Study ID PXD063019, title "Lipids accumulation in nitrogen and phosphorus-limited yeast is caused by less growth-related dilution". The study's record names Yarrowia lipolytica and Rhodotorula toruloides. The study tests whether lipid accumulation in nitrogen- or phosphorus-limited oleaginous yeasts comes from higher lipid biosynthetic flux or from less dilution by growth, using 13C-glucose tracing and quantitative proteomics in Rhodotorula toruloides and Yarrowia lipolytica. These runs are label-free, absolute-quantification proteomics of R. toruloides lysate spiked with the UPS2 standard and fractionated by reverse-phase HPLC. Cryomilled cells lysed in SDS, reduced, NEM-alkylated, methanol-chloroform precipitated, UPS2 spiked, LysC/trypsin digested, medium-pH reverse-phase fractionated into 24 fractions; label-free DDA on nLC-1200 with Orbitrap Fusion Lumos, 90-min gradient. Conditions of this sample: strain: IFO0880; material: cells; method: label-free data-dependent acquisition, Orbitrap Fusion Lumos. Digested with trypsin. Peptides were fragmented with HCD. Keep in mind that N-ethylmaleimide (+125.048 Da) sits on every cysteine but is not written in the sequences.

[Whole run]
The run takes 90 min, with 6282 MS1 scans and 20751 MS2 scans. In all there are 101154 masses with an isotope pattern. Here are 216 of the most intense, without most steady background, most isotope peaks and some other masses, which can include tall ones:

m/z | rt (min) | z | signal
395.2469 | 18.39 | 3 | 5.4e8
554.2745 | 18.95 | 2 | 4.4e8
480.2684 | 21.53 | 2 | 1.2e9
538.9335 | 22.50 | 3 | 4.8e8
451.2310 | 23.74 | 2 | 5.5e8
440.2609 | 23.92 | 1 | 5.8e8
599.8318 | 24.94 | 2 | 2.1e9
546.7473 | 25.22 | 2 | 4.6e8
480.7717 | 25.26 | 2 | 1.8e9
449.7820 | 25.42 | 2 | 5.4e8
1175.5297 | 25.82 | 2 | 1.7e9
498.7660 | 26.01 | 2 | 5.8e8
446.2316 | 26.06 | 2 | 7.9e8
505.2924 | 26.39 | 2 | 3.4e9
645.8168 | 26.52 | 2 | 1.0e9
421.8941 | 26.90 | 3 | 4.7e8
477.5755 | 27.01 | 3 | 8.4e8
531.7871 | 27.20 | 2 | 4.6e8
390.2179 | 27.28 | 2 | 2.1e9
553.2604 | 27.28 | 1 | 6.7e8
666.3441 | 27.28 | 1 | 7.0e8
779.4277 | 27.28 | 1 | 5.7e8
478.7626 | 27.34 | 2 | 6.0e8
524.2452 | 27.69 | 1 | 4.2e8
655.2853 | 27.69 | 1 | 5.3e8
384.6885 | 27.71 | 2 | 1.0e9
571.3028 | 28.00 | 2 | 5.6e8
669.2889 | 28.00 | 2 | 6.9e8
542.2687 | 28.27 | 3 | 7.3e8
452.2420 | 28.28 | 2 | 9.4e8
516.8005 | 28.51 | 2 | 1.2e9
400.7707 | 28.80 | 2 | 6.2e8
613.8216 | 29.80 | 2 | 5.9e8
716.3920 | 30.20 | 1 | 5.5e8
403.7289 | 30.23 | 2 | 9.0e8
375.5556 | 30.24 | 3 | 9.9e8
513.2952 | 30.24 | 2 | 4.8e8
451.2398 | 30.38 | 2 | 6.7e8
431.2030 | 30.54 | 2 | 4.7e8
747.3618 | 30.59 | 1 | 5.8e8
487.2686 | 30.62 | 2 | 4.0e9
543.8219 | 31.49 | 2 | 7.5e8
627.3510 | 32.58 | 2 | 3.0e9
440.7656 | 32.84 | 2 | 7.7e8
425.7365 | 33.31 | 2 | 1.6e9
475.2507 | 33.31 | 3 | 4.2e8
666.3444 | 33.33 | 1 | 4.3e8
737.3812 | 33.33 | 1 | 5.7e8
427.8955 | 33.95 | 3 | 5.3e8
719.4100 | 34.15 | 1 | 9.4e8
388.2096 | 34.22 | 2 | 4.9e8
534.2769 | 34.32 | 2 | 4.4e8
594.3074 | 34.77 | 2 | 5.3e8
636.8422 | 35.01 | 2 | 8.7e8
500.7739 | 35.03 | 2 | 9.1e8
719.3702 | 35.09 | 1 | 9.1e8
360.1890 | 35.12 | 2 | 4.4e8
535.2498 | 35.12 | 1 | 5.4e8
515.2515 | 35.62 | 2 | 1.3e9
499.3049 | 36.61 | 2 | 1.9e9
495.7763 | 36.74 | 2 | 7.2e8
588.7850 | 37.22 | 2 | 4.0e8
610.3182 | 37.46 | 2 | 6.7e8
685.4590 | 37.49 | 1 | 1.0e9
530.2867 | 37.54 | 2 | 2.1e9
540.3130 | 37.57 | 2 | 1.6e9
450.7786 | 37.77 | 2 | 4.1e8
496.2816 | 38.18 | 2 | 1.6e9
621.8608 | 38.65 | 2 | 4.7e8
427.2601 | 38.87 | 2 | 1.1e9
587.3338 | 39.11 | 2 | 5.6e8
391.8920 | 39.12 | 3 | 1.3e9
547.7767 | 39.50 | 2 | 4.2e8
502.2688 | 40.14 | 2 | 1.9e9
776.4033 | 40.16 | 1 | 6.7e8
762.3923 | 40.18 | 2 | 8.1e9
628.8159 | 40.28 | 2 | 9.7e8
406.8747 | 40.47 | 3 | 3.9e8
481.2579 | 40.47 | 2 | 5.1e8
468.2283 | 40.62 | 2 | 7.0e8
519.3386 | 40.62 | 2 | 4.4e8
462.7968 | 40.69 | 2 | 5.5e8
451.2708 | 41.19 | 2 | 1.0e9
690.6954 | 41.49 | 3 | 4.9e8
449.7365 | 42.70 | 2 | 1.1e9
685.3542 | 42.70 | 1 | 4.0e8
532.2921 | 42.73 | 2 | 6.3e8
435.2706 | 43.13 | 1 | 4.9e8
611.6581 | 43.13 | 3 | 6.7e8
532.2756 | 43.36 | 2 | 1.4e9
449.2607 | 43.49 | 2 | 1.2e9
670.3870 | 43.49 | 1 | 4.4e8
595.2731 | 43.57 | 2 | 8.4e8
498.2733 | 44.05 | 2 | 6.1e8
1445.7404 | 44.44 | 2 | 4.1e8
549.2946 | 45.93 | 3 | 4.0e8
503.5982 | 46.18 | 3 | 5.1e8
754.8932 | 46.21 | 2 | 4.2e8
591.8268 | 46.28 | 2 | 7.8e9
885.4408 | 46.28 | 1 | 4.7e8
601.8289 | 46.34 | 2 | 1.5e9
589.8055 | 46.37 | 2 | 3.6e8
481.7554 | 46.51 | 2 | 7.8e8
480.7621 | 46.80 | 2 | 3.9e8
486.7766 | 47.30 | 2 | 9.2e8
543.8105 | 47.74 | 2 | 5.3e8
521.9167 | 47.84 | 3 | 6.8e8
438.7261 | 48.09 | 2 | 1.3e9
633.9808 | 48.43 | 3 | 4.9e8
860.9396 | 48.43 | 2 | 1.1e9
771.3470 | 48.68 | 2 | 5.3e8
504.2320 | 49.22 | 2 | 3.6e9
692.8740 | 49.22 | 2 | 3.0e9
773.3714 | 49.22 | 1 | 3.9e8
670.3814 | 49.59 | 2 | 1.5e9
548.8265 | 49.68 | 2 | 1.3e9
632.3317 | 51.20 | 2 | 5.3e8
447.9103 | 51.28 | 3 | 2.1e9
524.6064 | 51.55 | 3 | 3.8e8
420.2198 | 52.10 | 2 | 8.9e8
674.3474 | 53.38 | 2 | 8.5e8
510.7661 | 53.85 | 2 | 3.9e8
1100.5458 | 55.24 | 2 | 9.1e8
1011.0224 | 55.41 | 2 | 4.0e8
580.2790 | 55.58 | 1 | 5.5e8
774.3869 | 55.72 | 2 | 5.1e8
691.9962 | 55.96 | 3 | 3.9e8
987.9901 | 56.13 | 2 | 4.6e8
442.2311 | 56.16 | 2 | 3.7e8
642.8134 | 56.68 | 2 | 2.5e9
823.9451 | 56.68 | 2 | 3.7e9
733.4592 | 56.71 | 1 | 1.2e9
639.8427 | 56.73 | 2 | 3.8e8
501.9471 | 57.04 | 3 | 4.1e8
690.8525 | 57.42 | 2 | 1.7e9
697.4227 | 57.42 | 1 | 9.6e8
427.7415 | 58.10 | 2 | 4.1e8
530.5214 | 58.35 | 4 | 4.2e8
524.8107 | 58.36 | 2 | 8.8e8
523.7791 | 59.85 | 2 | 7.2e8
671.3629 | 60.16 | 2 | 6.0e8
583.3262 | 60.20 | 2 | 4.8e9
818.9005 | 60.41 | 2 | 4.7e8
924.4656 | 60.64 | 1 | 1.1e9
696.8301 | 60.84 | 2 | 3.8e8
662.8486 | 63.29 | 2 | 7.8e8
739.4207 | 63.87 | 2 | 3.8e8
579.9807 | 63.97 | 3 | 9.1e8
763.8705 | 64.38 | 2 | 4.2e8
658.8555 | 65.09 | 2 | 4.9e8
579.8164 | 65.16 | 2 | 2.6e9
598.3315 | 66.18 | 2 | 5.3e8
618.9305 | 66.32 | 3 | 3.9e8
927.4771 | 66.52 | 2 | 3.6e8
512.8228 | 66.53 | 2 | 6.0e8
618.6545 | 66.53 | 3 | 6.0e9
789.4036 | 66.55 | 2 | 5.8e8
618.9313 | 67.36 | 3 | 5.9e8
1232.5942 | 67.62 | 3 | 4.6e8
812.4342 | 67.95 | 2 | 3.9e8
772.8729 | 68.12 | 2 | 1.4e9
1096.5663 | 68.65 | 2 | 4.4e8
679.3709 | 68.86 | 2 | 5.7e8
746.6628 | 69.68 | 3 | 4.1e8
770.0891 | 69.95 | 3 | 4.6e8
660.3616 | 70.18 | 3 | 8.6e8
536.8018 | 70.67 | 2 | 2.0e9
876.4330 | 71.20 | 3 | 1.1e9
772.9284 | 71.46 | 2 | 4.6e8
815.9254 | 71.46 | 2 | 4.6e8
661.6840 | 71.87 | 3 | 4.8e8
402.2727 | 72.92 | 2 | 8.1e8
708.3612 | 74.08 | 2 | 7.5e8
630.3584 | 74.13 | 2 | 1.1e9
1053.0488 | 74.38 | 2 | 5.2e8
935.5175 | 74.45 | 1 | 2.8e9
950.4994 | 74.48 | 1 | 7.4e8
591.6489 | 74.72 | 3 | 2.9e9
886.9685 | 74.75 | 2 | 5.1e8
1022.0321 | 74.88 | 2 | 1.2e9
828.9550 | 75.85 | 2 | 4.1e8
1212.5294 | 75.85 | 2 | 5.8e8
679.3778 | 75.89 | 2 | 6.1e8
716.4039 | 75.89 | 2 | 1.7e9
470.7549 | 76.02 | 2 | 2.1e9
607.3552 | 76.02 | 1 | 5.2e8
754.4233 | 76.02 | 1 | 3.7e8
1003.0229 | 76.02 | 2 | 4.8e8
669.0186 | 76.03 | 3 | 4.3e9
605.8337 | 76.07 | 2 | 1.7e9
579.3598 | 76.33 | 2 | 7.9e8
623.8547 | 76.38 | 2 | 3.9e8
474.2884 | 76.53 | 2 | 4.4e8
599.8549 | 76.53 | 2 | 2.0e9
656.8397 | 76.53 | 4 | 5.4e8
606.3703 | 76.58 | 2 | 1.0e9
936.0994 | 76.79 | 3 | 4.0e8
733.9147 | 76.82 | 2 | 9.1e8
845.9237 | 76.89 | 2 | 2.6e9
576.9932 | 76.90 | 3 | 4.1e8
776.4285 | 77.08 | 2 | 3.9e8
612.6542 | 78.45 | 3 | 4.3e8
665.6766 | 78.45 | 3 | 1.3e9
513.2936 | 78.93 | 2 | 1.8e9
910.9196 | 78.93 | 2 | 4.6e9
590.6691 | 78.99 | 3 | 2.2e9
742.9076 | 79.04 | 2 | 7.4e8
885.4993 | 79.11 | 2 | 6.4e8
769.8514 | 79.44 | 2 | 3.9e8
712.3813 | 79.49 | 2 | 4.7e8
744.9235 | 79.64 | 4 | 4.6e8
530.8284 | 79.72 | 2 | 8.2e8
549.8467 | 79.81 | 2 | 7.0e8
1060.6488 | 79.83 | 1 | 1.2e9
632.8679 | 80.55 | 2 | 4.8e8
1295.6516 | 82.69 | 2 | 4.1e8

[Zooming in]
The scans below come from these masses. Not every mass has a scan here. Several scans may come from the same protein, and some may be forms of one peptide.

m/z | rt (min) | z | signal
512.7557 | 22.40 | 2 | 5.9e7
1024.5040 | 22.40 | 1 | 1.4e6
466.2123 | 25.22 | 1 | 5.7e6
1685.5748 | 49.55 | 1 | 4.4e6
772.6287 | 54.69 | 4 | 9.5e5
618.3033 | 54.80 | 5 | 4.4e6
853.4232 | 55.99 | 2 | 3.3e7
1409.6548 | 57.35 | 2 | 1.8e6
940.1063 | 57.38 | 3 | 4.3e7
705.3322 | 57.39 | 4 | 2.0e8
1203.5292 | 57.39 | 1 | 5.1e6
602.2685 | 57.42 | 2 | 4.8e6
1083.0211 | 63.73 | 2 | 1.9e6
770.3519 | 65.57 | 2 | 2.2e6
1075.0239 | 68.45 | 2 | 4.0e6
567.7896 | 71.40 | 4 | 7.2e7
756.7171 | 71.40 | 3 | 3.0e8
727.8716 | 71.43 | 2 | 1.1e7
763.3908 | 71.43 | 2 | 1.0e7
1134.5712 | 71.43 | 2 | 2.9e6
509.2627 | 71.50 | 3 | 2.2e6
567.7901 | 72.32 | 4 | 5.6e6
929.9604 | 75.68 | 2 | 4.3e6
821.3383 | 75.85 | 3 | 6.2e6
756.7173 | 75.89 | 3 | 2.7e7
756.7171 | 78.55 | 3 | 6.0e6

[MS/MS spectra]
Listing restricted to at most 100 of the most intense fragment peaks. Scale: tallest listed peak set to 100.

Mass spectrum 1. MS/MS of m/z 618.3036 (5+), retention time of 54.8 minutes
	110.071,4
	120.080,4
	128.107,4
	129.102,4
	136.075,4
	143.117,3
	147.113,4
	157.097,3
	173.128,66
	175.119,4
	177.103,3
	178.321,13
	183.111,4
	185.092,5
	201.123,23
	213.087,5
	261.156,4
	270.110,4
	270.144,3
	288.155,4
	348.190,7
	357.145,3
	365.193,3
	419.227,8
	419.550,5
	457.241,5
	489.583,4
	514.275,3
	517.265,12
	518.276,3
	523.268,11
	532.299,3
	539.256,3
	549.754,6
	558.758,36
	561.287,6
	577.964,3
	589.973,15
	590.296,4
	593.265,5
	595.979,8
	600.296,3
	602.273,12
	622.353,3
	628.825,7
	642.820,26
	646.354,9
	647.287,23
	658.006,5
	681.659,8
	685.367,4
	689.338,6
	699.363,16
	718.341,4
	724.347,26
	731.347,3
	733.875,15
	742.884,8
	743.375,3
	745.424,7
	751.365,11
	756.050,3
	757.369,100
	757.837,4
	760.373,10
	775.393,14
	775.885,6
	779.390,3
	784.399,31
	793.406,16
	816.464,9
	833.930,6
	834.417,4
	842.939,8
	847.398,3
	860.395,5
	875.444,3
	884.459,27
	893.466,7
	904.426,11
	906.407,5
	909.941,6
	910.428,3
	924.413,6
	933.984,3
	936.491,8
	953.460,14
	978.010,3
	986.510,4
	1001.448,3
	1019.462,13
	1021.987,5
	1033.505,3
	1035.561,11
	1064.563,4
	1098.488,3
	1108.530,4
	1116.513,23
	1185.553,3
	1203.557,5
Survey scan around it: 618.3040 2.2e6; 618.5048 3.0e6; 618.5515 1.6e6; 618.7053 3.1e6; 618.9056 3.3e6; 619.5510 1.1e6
Best candidate: LRTNHFGHTGYISTVTVSPDGSLCASGGK 99%
Protein: Putative CPC2 protein (AAT19DRAFT_9909, A0A2T0A1B8)
Peak identities: 173.13 internal IS-CO; 558.76 y11++; 784.40 b14-H2O++; 884.46 b16-H2O++; 642.82 b11++; 1116.51 y11; 201.12 internal IS; 647.29 y6; 793.41 b14++; 699.36 b12++; 733.88 b13-H2O++; 1019.46 y10; 602.27 y12++; 904.43 y9; 760.37 y7; 595.98 b16+++; 419.23 y5; 842.94 b15++; 742.88 b13++; 893.47 b16++; 348.19 y4; 561.29 b10++; 833.93 b15-H2O++; 549.75 y11-H2O++; 1203.56 y12; 213.09 internal PD; 185.09 internal SP; 658.01 b18+++; 593.27 y12-H2O++; 129.10 y1-H2O; 147.11 y1; 136.08 Y immonium; 120.08 F immonium; 110.07 H immonium; 261.16 y3; 986.51 b18++; 288.16 internal STV; 270.11 internal PDG; 834.42 b15-NH3++; 1064.56 b9; 157.10 internal SP-CO; 847.40 y8; 978.01 b18-NH3++; 933.98 b17-H2O++; 357.15 internal SPDG; 1098.49 y11-H2O; 622.35 b5; 1001.45 y10-H2O

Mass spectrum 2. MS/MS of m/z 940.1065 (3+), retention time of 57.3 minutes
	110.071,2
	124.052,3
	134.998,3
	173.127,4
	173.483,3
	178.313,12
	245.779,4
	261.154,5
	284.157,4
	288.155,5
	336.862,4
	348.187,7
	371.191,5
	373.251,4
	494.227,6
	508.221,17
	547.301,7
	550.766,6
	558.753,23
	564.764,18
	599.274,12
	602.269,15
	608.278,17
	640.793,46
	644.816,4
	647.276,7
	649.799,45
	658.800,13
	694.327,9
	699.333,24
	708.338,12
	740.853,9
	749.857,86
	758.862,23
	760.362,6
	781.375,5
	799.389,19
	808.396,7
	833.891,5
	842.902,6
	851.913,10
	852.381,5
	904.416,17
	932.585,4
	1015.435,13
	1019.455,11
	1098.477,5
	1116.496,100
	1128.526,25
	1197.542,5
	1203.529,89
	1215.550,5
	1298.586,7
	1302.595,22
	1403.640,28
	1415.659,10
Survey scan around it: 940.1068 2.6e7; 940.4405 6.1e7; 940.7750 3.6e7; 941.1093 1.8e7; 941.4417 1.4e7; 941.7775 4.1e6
Compared with scan 1, the neutral mass is about 269.18 Da lighter. Shared peaks include that scan's y4, y6, y7, y9, y10, y11, y11++ and y12++. Moved by the same mass, divided by the ion's charge: that scan's b11++ to 508.22 (b9++ here), b12++ to 564.76 (b10++ here), b13++ to 608.28 (b11++ here), b14++ to 658.80 (b12++ here), b15++ to 708.34 (b13++ here).
Best candidate: TNHFGHTGYISTVTVSPDGSLCASGGK 99%
Protein: Putative CPC2 protein (AAT19DRAFT_9909, A0A2T0A1B8)
Peak identities: 1116.50 y11; 1203.53 y12; 749.86 b14-H2O++; 649.80 b12-H2O++; 1403.64 y14; 1128.53 b10; 699.33 b13-H2O++; 758.86 b14++; 558.75 y11++; 1302.60 y13; 799.39 b15-H2O++; 564.76 b10++; 508.22 b9++; 608.28 b11++; 904.42 y9; 602.27 y12++; 1015.44 b9; 658.80 b12++; 599.27 b11-H2O++; 708.34 b13++; 1019.46 y10; 851.91 b16++; 1415.66 b13; 647.28 y6; 808.40 b15++; 348.19 y4; 1298.59 b12-H2O; 842.90 b16-H2O++; 760.36 y7; 261.15 y3; 1215.55 b11; 1197.54 b11-H2O; 852.38 b8; 1098.48 y11-H2O; 288.16 internal STV; 284.16 internal VSP; 110.07 H immonium

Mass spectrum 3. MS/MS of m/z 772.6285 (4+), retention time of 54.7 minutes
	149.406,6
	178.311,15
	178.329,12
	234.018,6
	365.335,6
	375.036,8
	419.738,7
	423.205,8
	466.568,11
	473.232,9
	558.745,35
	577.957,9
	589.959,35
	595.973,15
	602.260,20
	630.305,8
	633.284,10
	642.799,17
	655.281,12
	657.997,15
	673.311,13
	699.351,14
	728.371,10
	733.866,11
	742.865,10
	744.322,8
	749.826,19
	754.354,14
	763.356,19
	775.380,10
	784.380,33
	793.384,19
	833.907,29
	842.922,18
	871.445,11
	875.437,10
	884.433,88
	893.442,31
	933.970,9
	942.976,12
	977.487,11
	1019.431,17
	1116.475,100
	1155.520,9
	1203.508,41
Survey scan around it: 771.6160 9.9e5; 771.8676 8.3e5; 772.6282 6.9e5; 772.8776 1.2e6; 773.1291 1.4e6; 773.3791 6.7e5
The same neutral mass as scan 1, at another charge and at about the same time. The peaks in common include scan 1's b12++, b15++, b18+++, y11++ and y12++.
Best candidate: LRTNHFGHTGYISTVTVSPDGSLCASGGK 90%
Protein: Putative CPC2 protein (AAT19DRAFT_9909, A0A2T0A1B8)
Peak identities: 1116.48 y11; 884.43 b16-H2O++; 1203.51 y12; 558.75 y11++; 784.38 b14-H2O++; 893.44 b16++; 833.91 b15-H2O++; 602.26 y12++; 793.38 b14++; 842.92 b15++; 1019.43 y10; 658.00 b18+++; 699.35 b12++; 942.98 b17++; 977.49 b18-H2O++; 466.57 b12+++; 742.87 b13++; 473.23 b8-H2O++; 933.97 b17-H2O++

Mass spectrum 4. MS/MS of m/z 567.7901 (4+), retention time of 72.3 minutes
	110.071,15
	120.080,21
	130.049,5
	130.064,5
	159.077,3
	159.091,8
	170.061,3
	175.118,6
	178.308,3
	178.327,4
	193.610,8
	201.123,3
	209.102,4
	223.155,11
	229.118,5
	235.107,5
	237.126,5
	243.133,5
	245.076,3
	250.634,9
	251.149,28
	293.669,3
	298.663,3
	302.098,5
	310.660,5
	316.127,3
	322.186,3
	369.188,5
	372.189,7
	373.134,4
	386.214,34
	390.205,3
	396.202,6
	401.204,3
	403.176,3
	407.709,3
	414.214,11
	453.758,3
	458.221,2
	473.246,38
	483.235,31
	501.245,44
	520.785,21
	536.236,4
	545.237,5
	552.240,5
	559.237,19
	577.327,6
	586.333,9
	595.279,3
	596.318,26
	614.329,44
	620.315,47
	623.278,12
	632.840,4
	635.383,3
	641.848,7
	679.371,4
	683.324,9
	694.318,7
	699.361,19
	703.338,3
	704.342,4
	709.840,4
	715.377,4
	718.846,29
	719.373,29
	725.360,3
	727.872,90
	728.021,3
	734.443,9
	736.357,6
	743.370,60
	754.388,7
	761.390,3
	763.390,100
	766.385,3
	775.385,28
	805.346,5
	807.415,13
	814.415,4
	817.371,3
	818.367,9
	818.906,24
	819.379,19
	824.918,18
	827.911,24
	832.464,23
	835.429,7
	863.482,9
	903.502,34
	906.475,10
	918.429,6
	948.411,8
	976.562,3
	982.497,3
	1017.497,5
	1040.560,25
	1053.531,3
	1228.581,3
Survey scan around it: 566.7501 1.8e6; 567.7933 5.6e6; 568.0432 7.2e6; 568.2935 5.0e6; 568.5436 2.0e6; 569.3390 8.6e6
Best candidate: HLYSLEAGDEIHALVFSPNR 99%
Protein: Putative CPC2 protein (AAT19DRAFT_9909, A0A2T0A1B8)
Peak identities: 763.39 y14++; 727.87 y13++; 743.37 b6; 620.32 y5; 614.33 b5; 501.25 b4; 473.25 y4; 386.21 y3; 903.50 y8; 483.24 b4-H2O; 718.85 b13++; 775.39 b14++; 251.15 b2; 596.32 b5-H2O; 1040.56 y9; 827.91 y15++; 818.91 y15-H2O++; 832.46 y7; 520.79 y9++; 120.08 F immonium; 699.36 y12++; 824.92 b15++; 110.07 H immonium; 414.21 b3; 223.16 a2; 586.33 a5; 683.32 b12++; 193.61 y3++; 372.19 b6++; 641.85 y11++; 754.39 y14-H2O++; 175.12 y1; 577.33 y10++; 396.20 b3-H2O; 310.66 y5++; 243.13 internal LE; 369.19 y3-NH3; 302.10 internal GDE; 237.13 y4++; 235.11 internal FS; 209.10 internal HA; 373.13 internal EAGD; 715.38 a6; 814.42 b7; 709.84 b13-H2O++; 632.84 y11-H2O++; 201.12 internal SL; 725.36 b6-H2O; 245.08 internal DE; 322.19 internal IHA; 1228.58 b11; 407.71 b7++; 298.66 b5-H2O++; 401.20 internal SLEA; 766.39 b14-H2O++

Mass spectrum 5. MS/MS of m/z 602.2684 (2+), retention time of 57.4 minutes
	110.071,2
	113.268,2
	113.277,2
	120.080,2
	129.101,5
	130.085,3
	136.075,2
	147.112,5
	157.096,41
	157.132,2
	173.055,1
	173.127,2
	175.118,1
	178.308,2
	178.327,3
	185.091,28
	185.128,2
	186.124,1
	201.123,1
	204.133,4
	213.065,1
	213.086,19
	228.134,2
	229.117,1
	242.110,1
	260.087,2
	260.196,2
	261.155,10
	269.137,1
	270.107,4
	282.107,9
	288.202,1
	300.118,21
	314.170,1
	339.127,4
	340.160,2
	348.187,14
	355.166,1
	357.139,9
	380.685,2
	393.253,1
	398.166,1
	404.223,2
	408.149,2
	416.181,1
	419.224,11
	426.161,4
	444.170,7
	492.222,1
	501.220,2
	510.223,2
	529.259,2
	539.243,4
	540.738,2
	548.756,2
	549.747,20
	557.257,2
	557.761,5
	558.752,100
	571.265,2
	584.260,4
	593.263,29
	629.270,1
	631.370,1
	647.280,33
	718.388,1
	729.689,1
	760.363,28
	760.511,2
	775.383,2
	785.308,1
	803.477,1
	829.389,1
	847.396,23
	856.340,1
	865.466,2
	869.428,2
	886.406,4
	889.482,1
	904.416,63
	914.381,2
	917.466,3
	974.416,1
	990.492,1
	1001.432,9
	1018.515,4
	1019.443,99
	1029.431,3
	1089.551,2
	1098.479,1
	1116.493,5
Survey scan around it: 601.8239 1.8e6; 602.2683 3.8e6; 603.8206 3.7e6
Relative to scan 2, this peptide measures about 1614.78 Da lighter. Shared peaks include scan 2's y3, y4, y6, y7, y9, y10, y11 and y11++.
Best candidate: SPDGSLCASGGK 99%
Protein: Putative CPC2 protein (AAT19DRAFT_9909, A0A2T0A1B8)
Peak identities: 558.75 y11++; 1019.44 y10; 904.42 y9; 157.10 a2; 647.28 y6; 593.26 prec-H2O++; 760.36 y7; 185.09 b2; 847.40 y8; 300.12 b3; 549.75 y11-H2O++; 213.09 internal PD; 348.19 y4; 419.22 y5; 261.16 y3; 282.11 b3-H2O; 1001.43 y10-H2O; 357.14 b4; 444.17 b5; 129.10 y1-H2O; 1116.49 y11; 147.11 y1; 204.13 y2; 339.13 b4-H2O; 270.11 internal PDG; 426.16 b5-H2O; 539.24 b6-H2O; 886.41 y9-H2O; 130.09 y1-NH3; 501.22 y10-H2O++; 260.09 internal DGS; 510.22 y10++; 557.26 b6; 529.26 a6; 173.13 internal SL-CO; 380.69 y7++; 173.06 internal DG; 201.12 internal SL; 186.12 y2-H2O; 785.31 b7; 1098.48 y11-H2O; 856.34 b8; 829.39 y8-H2O; 629.27 y6-H2O

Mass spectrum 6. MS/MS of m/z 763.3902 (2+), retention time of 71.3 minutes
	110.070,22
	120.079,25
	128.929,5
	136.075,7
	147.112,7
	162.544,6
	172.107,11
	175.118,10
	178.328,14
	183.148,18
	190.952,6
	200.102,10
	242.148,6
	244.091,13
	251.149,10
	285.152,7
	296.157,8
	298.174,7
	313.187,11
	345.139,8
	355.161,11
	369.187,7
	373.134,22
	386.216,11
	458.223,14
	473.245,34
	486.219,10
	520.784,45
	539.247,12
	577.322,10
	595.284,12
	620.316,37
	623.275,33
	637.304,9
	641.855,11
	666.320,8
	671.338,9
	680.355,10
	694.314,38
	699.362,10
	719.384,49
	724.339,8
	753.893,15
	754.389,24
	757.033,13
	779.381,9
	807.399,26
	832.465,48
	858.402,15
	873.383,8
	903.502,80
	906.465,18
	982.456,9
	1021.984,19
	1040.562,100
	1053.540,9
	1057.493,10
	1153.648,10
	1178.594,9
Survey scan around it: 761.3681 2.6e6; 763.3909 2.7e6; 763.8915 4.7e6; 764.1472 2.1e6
Against scan 4, this peptide measures about 742.37 Da lighter. Shared peaks include scan 4's y5, y7, y8, y9, y9++, y10++, y11++ and y12++. Shifted by that mass: that scan's b11 to 486.22 (b5 here).
Best candidate: AGDEIHALVFSPNR 99%
Protein: Putative CPC2 protein (AAT19DRAFT_9909, A0A2T0A1B8)
Peak identities: 1040.56 y9; 903.50 y8; 719.38 y6; 832.47 y7; 520.78 y9++; 694.31 b7; 620.32 y5; 473.25 y4; 623.28 b6; 807.40 b8; 120.08 F immonium; 754.39 prec-H2O++; 110.07 H immonium; 373.13 b4; 906.47 b9; 458.22 a5; 244.09 b3; 595.28 a6; 386.22 y3; 641.86 y11++; 699.36 y12++; 175.12 y1; 577.32 y10++; 1153.65 y10; 486.22 b5; 251.15 internal IH; 1053.54 b10; 666.32 a7; 345.14 a4; 369.19 y3-NH3

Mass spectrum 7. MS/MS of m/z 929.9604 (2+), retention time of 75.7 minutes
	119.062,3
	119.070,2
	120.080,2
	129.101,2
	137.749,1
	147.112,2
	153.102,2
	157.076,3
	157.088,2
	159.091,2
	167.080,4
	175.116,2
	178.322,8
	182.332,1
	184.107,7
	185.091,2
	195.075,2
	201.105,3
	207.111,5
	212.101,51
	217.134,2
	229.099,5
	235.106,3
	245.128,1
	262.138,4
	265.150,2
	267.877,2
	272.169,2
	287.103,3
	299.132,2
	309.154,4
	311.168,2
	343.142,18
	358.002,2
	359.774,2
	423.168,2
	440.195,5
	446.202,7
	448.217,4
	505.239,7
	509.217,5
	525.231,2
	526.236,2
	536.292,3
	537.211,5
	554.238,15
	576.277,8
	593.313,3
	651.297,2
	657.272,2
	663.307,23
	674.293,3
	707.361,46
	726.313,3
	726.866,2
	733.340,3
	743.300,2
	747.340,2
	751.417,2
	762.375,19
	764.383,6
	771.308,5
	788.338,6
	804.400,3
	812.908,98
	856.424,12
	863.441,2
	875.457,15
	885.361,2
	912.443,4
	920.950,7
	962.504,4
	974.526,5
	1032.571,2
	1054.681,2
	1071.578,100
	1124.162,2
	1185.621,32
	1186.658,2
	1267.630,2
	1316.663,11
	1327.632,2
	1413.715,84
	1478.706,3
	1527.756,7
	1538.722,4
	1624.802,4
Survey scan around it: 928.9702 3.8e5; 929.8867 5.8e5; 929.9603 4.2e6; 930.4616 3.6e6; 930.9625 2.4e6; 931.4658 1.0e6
Best candidate: FSPNPMNPVIVSAGWDK 99%
Protein: Putative CPC2 protein (AAT19DRAFT_9909, A0A2T0A1B8)
Peak identities: 1071.58 y10; 812.91 y15++; 1413.72 y13; 212.10 internal PN; 707.36 y13++; 1185.62 y11; 663.31 y6; 762.38 y7; 343.14 internal NPM; 554.24 internal PNPMN; 875.46 y8; 856.42 y16++; 1316.66 y12; 576.28 y5; 1527.76 y14; 920.95 prec-H2O++; 184.11 internal PN-CO; 505.24 y4; 446.20 b4; 764.38 y14++; 788.34 b7; 440.20 internal PNPM; 974.53 y9; 229.10 internal PM; 771.31 b7-NH3; 207.11 a2; 262.14 y2; 167.08 internal SP-H2O; 1624.80 y15; 309.15 internal PNP; 448.22 y3; 674.29 b6; 235.11 b2; 804.40 y15-NH3++; 593.31 y11++; 201.11 internal PM-CO; 536.29 y10++; 120.08 F immonium; 159.09 W immonium; 185.09 internal SP; 657.27 b6-NH3; 311.17 internal NPV; 299.13 internal SPN; 129.10 y1-H2O; 147.11 y1

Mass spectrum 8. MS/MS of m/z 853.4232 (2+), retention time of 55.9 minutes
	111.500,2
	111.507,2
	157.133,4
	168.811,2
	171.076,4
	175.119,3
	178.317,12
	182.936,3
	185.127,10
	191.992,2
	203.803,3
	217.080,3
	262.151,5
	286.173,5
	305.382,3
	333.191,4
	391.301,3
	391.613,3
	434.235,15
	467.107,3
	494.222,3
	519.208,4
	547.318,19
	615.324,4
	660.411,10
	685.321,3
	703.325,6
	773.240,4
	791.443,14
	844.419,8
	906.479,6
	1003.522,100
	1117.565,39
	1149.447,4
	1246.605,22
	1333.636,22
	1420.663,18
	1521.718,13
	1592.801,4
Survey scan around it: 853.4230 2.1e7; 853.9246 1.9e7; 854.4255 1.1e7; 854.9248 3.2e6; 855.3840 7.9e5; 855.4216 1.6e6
Best candidate: IATSSENPDMILTASR 99%
Protein: Putative CPC2 protein (AAT19DRAFT_9909, A0A2T0A1B8)
Peak identities: 1003.52 y9; 1117.57 y10; 1246.61 y11; 1333.64 y12; 547.32 y5; 1420.66 y13; 434.24 y4; 791.44 y7; 1521.72 y14; 185.13 b2; 844.42 prec-H2O++; 703.33 b7; 906.48 y8; 286.17 b3; 262.15 y2; 157.13 a2; 333.19 y3; 685.32 b7-H2O; 217.08 internal SE; 175.12 y1

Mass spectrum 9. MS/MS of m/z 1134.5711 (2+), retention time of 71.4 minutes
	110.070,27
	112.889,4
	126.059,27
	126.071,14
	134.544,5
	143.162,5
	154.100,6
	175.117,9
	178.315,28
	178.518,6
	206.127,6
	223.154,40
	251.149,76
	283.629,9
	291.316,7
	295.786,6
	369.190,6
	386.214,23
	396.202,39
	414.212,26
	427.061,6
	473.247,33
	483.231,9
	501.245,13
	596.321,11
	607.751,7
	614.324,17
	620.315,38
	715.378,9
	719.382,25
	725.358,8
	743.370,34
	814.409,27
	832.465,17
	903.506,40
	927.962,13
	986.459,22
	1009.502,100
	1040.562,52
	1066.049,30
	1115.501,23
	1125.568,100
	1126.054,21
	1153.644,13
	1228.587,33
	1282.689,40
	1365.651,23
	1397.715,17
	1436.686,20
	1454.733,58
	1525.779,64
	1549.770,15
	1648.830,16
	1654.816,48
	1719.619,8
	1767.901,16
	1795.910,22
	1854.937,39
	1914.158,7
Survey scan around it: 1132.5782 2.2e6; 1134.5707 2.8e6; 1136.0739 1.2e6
Same neutral mass as scan 4, at another charge. Recurring here: that scan's b11, y1, y3, y4, y5, y7, y8 and y9.
Best candidate: HLYSLEAGDEIHALVFSPNR 99%
Protein: Putative CPC2 protein (AAT19DRAFT_9909, A0A2T0A1B8)
Peak identities: 1009.50 y18++; 1125.57 prec-H2O++; 251.15 b2; 1525.78 y14; 1454.73 y13; 1040.56 y9; 1654.82 y15; 223.15 a2; 1282.69 y11; 903.51 y8; 1854.94 y17; 396.20 b3-H2O; 620.32 y5; 743.37 b6; 473.25 y4; 1228.59 b11; 1066.05 y19++; 110.07 H immonium; 814.41 b7; 414.21 b3; 719.38 y6; 1115.50 b10; 1365.65 b12; 386.21 y3; 986.46 b9; 1795.91 b16; 1126.05 prec-NH3++; 1436.69 b13; 1397.72 y12; 614.32 b5; 832.47 y7; 1648.83 b15; 1767.90 y16; 1549.77 b14; 1153.64 y10; 927.96 y17++; 501.25 b4; 596.32 b5-H2O; 175.12 y1; 483.23 b4-H2O; 715.38 a6; 725.36 b6-H2O; 369.19 y3-NH3

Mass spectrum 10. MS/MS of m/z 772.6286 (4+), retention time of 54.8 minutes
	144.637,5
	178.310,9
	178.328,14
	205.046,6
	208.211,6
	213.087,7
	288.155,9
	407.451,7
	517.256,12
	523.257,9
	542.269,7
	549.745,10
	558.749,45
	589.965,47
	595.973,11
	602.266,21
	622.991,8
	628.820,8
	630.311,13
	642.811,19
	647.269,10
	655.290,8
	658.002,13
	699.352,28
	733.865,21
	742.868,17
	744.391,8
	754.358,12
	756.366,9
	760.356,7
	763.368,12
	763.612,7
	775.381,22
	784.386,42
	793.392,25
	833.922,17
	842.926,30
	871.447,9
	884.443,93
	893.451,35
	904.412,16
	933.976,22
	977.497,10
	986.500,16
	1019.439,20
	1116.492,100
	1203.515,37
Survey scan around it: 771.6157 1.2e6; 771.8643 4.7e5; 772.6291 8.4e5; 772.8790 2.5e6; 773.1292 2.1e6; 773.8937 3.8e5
The same precursor as scan 3 and at about the same time. Recurring here: scan 3's b15++, b16++, b18+++, y10, y11, y11++, y12 and y12++.
Best candidate: LRTNHFGHTGYISTVTVSPDGSLCASGGK 90%
Protein: Putative CPC2 protein (AAT19DRAFT_9909, A0A2T0A1B8)
Peak identities: 1116.49 y11; 884.44 b16-H2O++; 558.75 y11++; 784.39 b14-H2O++; 1203.52 y12; 893.45 b16++; 842.93 b15++; 699.35 b12++; 793.39 b14++; 933.98 b17-H2O++; 733.87 b13-H2O++; 602.27 y12++; 1019.44 y10; 642.81 b11++; 742.87 b13++; 833.92 b15-H2O++; 904.41 y9; 986.50 b18++; 658.00 b18+++; 595.97 b16+++; 977.50 b18-H2O++; 549.75 y11-H2O++; 288.16 internal STV; 760.36 y7; 213.09 internal PD

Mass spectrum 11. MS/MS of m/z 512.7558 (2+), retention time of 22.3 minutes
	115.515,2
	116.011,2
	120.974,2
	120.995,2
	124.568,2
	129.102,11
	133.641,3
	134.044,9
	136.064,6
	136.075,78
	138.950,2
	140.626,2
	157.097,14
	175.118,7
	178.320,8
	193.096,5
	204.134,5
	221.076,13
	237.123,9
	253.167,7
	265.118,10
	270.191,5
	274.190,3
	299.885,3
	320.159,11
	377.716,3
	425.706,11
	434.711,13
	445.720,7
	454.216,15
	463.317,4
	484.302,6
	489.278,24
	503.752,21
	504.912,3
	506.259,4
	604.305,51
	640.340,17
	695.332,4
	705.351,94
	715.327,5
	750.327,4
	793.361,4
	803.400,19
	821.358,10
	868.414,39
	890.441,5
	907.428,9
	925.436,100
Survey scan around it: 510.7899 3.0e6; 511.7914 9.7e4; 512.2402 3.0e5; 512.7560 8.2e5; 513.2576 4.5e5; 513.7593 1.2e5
Best candidate: VGYTDSQVR 99%
Protein: Putative CPC2 protein (AAT19DRAFT_9909, A0A2T0A1B8)
Peak identities: 925.44 y8; 705.35 y6; 136.08 Y immonium; 604.31 y5; 868.41 y7; 489.28 y4; 503.75 prec-H2O++; 454.22 y8-H2O++; 157.10 b2; 434.71 y7++; 425.71 y7-H2O++; 320.16 b3; 129.10 a2; 265.12 internal YT; 237.12 internal YT-CO; 907.43 y8-H2O; 175.12 y1; 274.19 y2

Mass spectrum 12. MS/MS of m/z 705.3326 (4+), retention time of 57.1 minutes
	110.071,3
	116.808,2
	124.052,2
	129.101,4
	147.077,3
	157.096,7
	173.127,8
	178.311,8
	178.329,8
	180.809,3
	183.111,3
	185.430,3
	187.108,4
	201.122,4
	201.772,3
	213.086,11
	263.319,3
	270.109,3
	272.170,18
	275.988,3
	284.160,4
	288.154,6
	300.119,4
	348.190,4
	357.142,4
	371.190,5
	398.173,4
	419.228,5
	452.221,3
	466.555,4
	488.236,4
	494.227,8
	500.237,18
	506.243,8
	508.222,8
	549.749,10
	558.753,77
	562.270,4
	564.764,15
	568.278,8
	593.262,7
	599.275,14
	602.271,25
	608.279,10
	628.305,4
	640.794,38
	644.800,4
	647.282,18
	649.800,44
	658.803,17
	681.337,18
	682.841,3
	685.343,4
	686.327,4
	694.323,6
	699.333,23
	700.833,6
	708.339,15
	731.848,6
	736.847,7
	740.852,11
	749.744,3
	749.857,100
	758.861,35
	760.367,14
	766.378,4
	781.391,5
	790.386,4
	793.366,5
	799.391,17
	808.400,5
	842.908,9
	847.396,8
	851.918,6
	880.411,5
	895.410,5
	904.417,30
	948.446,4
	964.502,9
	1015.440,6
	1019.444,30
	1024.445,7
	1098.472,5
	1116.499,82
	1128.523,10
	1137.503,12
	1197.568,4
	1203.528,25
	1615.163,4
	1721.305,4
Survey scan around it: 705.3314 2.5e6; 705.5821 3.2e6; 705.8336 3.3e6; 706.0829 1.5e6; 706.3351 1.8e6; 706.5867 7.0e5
The same neutral mass as scan 2, in a different charge state and at about the same time. The peaks in common include that scan's y6, y7, y9, y10, y11, y11++, y12 and y12++.
Best candidate: TNHFGHTGYISTVTVSPDGSLCASGGK 99%
Protein: Putative CPC2 protein (AAT19DRAFT_9909, A0A2T0A1B8)
Peak identities: 749.86 b14-H2O++; 1116.50 y11; 558.75 y11++; 649.80 b12-H2O++; 758.86 b14++; 904.42 y9; 1019.44 y10; 602.27 y12++; 1203.53 y12; 699.33 b13-H2O++; 647.28 y6; 658.80 b12++; 799.39 b15-H2O++; 708.34 b13++; 564.76 b10++; 599.28 b11-H2O++; 760.37 y7; 213.09 internal PD; 608.28 b11++; 549.75 y11-H2O++; 1128.52 b10; 842.91 b16-H2O++; 508.22 b9++; 847.40 y8; 506.24 b14+++; 173.13 internal IS-CO; 568.28 b16+++; 593.26 y12-H2O++; 288.15 internal STV; 851.92 b16++; 1015.44 b9; 700.83 prec-H2O++++; 1098.47 y11-H2O; 808.40 b15++; 419.23 y5; 284.16 internal VSP; 201.12 internal IS; 357.14 internal SPDG; 348.19 y4; 129.10 y1-H2O; 300.12 internal SPD; 398.17 b7++; 187.11 y2-NH3; 270.11 internal PDG; 110.07 H immonium

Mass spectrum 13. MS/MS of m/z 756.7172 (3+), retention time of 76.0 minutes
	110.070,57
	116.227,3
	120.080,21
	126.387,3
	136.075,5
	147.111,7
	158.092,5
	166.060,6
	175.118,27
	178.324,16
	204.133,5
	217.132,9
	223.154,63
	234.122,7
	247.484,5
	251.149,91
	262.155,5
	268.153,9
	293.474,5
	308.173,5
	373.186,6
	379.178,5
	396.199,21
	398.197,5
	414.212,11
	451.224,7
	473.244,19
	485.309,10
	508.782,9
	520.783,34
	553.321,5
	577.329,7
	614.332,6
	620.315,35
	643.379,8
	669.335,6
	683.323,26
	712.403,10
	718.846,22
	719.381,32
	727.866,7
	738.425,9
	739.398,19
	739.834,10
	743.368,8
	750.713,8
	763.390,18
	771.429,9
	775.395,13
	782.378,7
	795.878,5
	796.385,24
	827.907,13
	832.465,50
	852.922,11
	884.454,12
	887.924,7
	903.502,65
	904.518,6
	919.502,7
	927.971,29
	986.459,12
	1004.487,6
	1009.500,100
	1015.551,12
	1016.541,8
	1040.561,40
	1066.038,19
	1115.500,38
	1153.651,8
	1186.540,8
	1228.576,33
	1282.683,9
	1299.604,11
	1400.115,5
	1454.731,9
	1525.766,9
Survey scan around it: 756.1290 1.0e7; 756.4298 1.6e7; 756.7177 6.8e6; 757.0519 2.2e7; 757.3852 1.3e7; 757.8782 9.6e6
The same neutral mass as scan 4, at another charge, but 4 min later. The peaks in common include scan 4's y7, y8, y9, y9++, y10++, y13++, y14++ and y15++.
Best candidate: HLYSLEAGDEIHALVFSPNR 99%
Protein: Putative CPC2 protein (AAT19DRAFT_9909, A0A2T0A1B8)
Peak identities: 1009.50 y18++; 251.15 b2; 903.50 y8; 223.15 a2; 110.07 H immonium; 832.47 y7; 1040.56 y9; 1115.50 b10; 620.32 y5; 520.78 y9++; 1228.58 b11; 719.38 y6; 927.97 y17++; 175.12 y1; 683.32 b12++; 796.39 b7-H2O; 718.85 b13++; 120.08 F immonium; 396.20 b3-H2O; 473.24 y4; 1066.04 y19++; 763.39 y14++; 775.40 b14++; 827.91 y15++; 986.46 b9; 884.45 y16++; 414.21 b3; 1282.68 y11; 1525.77 y14; 1454.73 y13; 1153.65 y10; 743.37 b6; 750.71 prec-H2O+++; 577.33 y10++; 727.87 y13++; 614.33 b5; 136.08 Y immonium; 158.09 y1-NH3

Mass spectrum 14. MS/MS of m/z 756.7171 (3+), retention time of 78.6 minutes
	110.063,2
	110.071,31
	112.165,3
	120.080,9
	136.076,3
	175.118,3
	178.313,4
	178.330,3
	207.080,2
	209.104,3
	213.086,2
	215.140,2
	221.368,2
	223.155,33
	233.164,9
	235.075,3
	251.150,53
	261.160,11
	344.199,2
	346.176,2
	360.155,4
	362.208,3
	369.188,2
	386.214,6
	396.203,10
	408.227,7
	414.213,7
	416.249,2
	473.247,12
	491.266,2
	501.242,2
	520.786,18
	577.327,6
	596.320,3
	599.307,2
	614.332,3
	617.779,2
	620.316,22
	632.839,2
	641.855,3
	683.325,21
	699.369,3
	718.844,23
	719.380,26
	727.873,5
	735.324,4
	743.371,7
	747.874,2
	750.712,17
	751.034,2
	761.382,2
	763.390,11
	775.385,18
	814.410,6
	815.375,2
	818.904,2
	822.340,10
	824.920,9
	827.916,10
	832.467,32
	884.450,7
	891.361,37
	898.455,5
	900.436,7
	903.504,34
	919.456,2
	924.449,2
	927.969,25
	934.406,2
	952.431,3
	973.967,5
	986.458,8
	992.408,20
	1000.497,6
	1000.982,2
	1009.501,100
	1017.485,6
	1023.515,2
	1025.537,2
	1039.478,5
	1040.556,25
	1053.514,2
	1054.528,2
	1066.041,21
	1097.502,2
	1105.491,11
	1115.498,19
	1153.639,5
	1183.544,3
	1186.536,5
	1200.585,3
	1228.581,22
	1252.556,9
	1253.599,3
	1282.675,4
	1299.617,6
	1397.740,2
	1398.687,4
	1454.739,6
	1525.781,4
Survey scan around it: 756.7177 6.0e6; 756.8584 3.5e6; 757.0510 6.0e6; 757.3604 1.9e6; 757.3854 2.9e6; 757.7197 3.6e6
Same precursor as scan 13, but 3 min later. The peaks in common include scan 13's y13++, y14, y14++, y15++, y16++, y17++, y18++ and y19++.
Best candidate: HLYSLEAGDEIHALVFSPNR 99%
Protein: Putative CPC2 protein (AAT19DRAFT_9909, A0A2T0A1B8)
Peak identities: 1009.50 y18++; 251.15 b2; 903.50 y8; 223.16 a2; 832.47 y7; 110.07 H immonium; 719.38 y6; 1040.56 y9; 927.97 y17++; 718.84 b13++; 620.32 y5; 1228.58 b11; 1066.04 y19++; 683.33 b12++; 1115.50 b10; 520.79 y9++; 775.39 b14++; 750.71 prec-H2O+++; 473.25 y4; 763.39 y14++; 396.20 b3-H2O; 827.92 y15++; 824.92 b15++; 120.08 F immonium; 986.46 b9; 408.23 y7-NH3++; 414.21 b3; 743.37 b6; 884.45 y16++; 1454.74 y13; 386.21 y3; 1000.50 y18-H2O++; 577.33 y10++; 814.41 b7; 727.87 y13++; 1153.64 y10; 898.46 b16++; 1525.78 y14; 641.86 y11++; 209.10 internal HA; 614.33 b5; 175.12 y1; 1200.59 a11; 136.08 Y immonium; 699.37 y12++; 596.32 b5-H2O; 818.90 y15-H2O++; 369.19 y3-NH3; 919.46 y17-NH3++; 751.03 prec-NH3+++; 1000.98 y18-NH3++; 632.84 y11-H2O++; 501.24 b4

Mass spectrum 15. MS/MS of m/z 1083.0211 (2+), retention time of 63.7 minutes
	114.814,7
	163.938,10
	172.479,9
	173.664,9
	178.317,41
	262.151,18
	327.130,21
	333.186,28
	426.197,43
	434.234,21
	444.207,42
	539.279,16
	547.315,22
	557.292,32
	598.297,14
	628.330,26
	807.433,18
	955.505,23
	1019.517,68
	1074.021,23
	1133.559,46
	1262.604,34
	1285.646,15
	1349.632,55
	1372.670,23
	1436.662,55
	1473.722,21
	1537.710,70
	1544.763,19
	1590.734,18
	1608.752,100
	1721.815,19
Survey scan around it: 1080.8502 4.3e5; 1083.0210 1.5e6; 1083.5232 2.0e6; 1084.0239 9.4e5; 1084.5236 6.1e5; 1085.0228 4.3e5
Relative to scan 8, this peptide measures about 459.20 Da heavier. Shared peaks include scan 8's y2, y3, y4 and y5.
Best candidate: GDVTAIATSSENPDM(+15.99)ILTASR 99%
Protein: Putative CPC2 protein (AAT19DRAFT_9909, A0A2T0A1B8)
Peak identities: 1608.75 y15; 1537.71 y14; 1019.52 y9; 1436.66 y13; 1349.63 y12; 1133.56 y10; 426.20 b5-H2O; 444.21 b5; 1262.60 y11; 557.29 b6; 333.19 y3; 628.33 b7; 1074.02 prec-H2O++; 1372.67 y13-CH4SO; 547.32 y5; 1473.72 y14-CH4SO; 434.23 y4; 327.13 internal NPD; 1721.82 y16; 807.43 y7; 1590.73 y15-H2O; 262.15 y2; 539.28 b6-H2O

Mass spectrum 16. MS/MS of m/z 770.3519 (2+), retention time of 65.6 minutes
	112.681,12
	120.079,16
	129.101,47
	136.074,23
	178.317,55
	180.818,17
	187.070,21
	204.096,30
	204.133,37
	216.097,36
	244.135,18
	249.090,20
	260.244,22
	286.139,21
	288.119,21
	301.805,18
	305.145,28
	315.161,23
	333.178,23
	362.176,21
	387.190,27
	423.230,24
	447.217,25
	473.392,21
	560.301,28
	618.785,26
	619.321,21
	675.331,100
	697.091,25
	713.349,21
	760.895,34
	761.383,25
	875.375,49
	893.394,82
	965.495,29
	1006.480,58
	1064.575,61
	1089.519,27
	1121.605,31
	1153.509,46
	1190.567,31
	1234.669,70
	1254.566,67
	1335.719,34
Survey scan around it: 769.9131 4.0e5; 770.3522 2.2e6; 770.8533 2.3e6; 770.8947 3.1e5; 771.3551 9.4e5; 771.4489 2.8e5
Best candidate: DGITM(+15.99)LW(+31.99)DLNEGK 90%
Protein: Putative CPC2 protein (AAT19DRAFT_9909, A0A2T0A1B8)
Peak identities: 675.33 y6; 893.39 y7; 1254.57 y10; 1006.48 y8; 875.38 y7-H2O; 129.10 y1-H2O; 1153.51 y9; 204.13 y2; 1190.57 y10-CH4SO; 560.30 y5; 1089.52 y9-CH4SO; 387.19 b4; 618.79 y10-H2O++; 447.22 y4; 315.16 y3-H2O; 333.18 y3; 286.14 b3; 187.07 internal EG; 362.18 internal ITM(+15.99); 249.09 internal TM(+15.99)

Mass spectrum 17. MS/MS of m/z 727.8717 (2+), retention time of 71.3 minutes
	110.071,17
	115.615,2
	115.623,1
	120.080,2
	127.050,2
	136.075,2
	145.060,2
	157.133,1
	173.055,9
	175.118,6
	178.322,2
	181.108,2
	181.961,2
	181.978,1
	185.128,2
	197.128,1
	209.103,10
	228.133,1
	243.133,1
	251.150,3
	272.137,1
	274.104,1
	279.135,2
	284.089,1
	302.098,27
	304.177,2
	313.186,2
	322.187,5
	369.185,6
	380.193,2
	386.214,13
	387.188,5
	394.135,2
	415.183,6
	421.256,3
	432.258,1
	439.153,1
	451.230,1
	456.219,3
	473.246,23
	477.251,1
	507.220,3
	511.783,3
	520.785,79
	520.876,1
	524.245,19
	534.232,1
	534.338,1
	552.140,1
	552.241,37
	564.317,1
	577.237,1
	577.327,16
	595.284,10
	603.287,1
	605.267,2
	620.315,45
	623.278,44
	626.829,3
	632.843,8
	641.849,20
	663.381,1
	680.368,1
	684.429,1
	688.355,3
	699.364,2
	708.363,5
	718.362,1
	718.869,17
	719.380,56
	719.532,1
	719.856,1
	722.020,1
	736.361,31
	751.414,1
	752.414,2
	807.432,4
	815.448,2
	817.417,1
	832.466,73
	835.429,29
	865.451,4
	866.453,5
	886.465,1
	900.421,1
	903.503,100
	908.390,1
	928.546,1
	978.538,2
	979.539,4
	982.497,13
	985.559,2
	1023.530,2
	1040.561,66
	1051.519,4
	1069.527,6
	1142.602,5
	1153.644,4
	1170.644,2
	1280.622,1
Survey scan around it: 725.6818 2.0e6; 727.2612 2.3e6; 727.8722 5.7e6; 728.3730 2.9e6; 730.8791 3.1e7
Compared with scan 6, the neutral mass is about 71.04 Da lighter. The two peak together, so the shorter may have broken off the longer in the ion source. The peaks in common include scan 6's y7, y8, y9, y9++, y10, y10++, y11++ and y12++. Shifted by that mass: scan 6's b3 to 173.06 (b2 here), b4 to 302.10 (b3 here), b5 to 415.18 (b4 here), b6 to 552.24 (b5 here), b7 to 623.28 (b6 here).
Best candidate: GDEIHALVFSPNR 99%
Protein: Putative CPC2 protein (AAT19DRAFT_9909, A0A2T0A1B8)
Peak identities: 903.50 y8; 520.79 y9++; 832.47 y7; 1040.56 y9; 719.38 y6; 620.32 y5; 623.28 b6; 552.24 b5; 736.36 b7; 835.43 b8; 302.10 b3; 473.25 y4; 641.85 y11++; 524.25 a5; 718.87 prec-H2O++; 110.07 H immonium; 577.33 y10++; 982.50 b9; 386.21 y3; 595.28 a6; 209.10 internal HA; 173.06 b2; 632.84 y11-H2O++; 369.19 y3-NH3; 1069.53 b10; 175.12 y1; 415.18 b4; 322.19 internal IHA; 708.36 a7; 387.19 a4; 1051.52 b10-H2O; 807.43 a8; 1153.64 y10; 251.15 internal IH; 421.26 internal HALV; 511.78 y9-H2O++; 456.22 y4-NH3; 380.19 internal EIH; 605.27 b6-H2O; 181.11 internal HA-CO; 145.06 a2; 1023.53 y9-NH3; 185.13 internal AL; 120.08 F immonium; 699.36 y12++; 603.29 y5-NH3; 243.13 internal EI; 534.23 b5-H2O; 284.09 b3-H2O; 451.23 internal EIHA; 272.14 y2-NH3; 1280.62 b12; 817.42 b8-H2O; 157.13 internal AL-CO; 274.10 a3

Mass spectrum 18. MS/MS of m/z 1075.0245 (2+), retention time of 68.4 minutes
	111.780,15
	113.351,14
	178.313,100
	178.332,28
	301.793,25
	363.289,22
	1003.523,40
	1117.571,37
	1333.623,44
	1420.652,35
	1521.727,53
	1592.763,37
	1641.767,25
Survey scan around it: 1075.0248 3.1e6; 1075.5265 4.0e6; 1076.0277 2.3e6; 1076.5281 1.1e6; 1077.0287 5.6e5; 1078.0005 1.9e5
Compared with scan 15, this peptide measures about 15.99 Da lighter. Moved by the same mass: that scan's y9 to 1003.52, y10 to 1117.57, y12 to 1333.62, y14 to 1521.73, y15 to 1592.76.
Best candidate: GDVTAIATSSENPDMILTASR 90%
Protein: Putative CPC2 protein (AAT19DRAFT_9909, A0A2T0A1B8)
Peak identities: 1521.73 y14; 1333.62 y12; 1003.52 y9; 1592.76 y15; 1117.57 y10

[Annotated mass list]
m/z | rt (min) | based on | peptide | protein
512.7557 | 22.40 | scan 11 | VGYTDSQVR | Putative CPC2 protein (A0A2T0A1B8)
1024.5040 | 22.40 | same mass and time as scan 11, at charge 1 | VGYTDSQVR | Putative CPC2 protein (A0A2T0A1B8)
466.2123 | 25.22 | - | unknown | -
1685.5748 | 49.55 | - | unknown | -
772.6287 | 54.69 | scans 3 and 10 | LRTNHFGHTGYISTVTVSPDGSLCASGGK | Putative CPC2 protein (A0A2T0A1B8)
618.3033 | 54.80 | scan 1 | LRTNHFGHTGYISTVTVSPDGSLCASGGK | Putative CPC2 protein (A0A2T0A1B8)
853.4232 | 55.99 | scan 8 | IATSSENPDMILTASR | Putative CPC2 protein (A0A2T0A1B8)
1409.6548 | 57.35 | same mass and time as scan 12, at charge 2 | TNHFGHTGYISTVTVSPDGSLCASGGK | Putative CPC2 protein (A0A2T0A1B8)
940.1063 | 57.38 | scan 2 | TNHFGHTGYISTVTVSPDGSLCASGGK | Putative CPC2 protein (A0A2T0A1B8)
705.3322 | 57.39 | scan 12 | TNHFGHTGYISTVTVSPDGSLCASGGK | Putative CPC2 protein (A0A2T0A1B8)
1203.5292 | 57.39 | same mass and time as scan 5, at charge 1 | SPDGSLCASGGK | Putative CPC2 protein (A0A2T0A1B8)
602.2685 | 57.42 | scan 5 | SPDGSLCASGGK | Putative CPC2 protein (A0A2T0A1B8)
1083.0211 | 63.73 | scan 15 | GDVTAIATSSENPDM(+15.99)ILTASR | Putative CPC2 protein (A0A2T0A1B8)
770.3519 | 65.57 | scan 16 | DGITM(+15.99)LW(+31.99)DLNEGK | Putative CPC2 protein (A0A2T0A1B8)
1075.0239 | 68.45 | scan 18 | GDVTAIATSSENPDMILTASR | Putative CPC2 protein (A0A2T0A1B8)
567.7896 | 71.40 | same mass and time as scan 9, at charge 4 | HLYSLEAGDEIHALVFSPNR | Putative CPC2 protein (A0A2T0A1B8)
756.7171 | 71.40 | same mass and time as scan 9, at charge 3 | HLYSLEAGDEIHALVFSPNR | Putative CPC2 protein (A0A2T0A1B8)
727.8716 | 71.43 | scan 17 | GDEIHALVFSPNR | Putative CPC2 protein (A0A2T0A1B8)
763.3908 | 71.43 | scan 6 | AGDEIHALVFSPNR | Putative CPC2 protein (A0A2T0A1B8)
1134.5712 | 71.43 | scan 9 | HLYSLEAGDEIHALVFSPNR | Putative CPC2 protein (A0A2T0A1B8)
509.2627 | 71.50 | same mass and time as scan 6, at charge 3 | AGDEIHALVFSPNR | Putative CPC2 protein (A0A2T0A1B8)
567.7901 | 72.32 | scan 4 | HLYSLEAGDEIHALVFSPNR | Putative CPC2 protein (A0A2T0A1B8)
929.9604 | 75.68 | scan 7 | FSPNPMNPVIVSAGWDK | Putative CPC2 protein (A0A2T0A1B8)
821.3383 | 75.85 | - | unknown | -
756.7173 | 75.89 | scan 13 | HLYSLEAGDEIHALVFSPNR | Putative CPC2 protein (A0A2T0A1B8)
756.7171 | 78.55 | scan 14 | HLYSLEAGDEIHALVFSPNR | Putative CPC2 protein (A0A2T0A1B8)

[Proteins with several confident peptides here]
- Scans 1, 2, 3, 4, 5, 6, 7, 8, 9, 10, 11, 12, 13, 14, 15, 16, 17 and 18: 11 peptides of Putative CPC2 protein (AAT19DRAFT_9909, A0A2T0A1B8). These scans cover residues 16-36, 156-172, 184-245 and 299-307 of its 313 residues.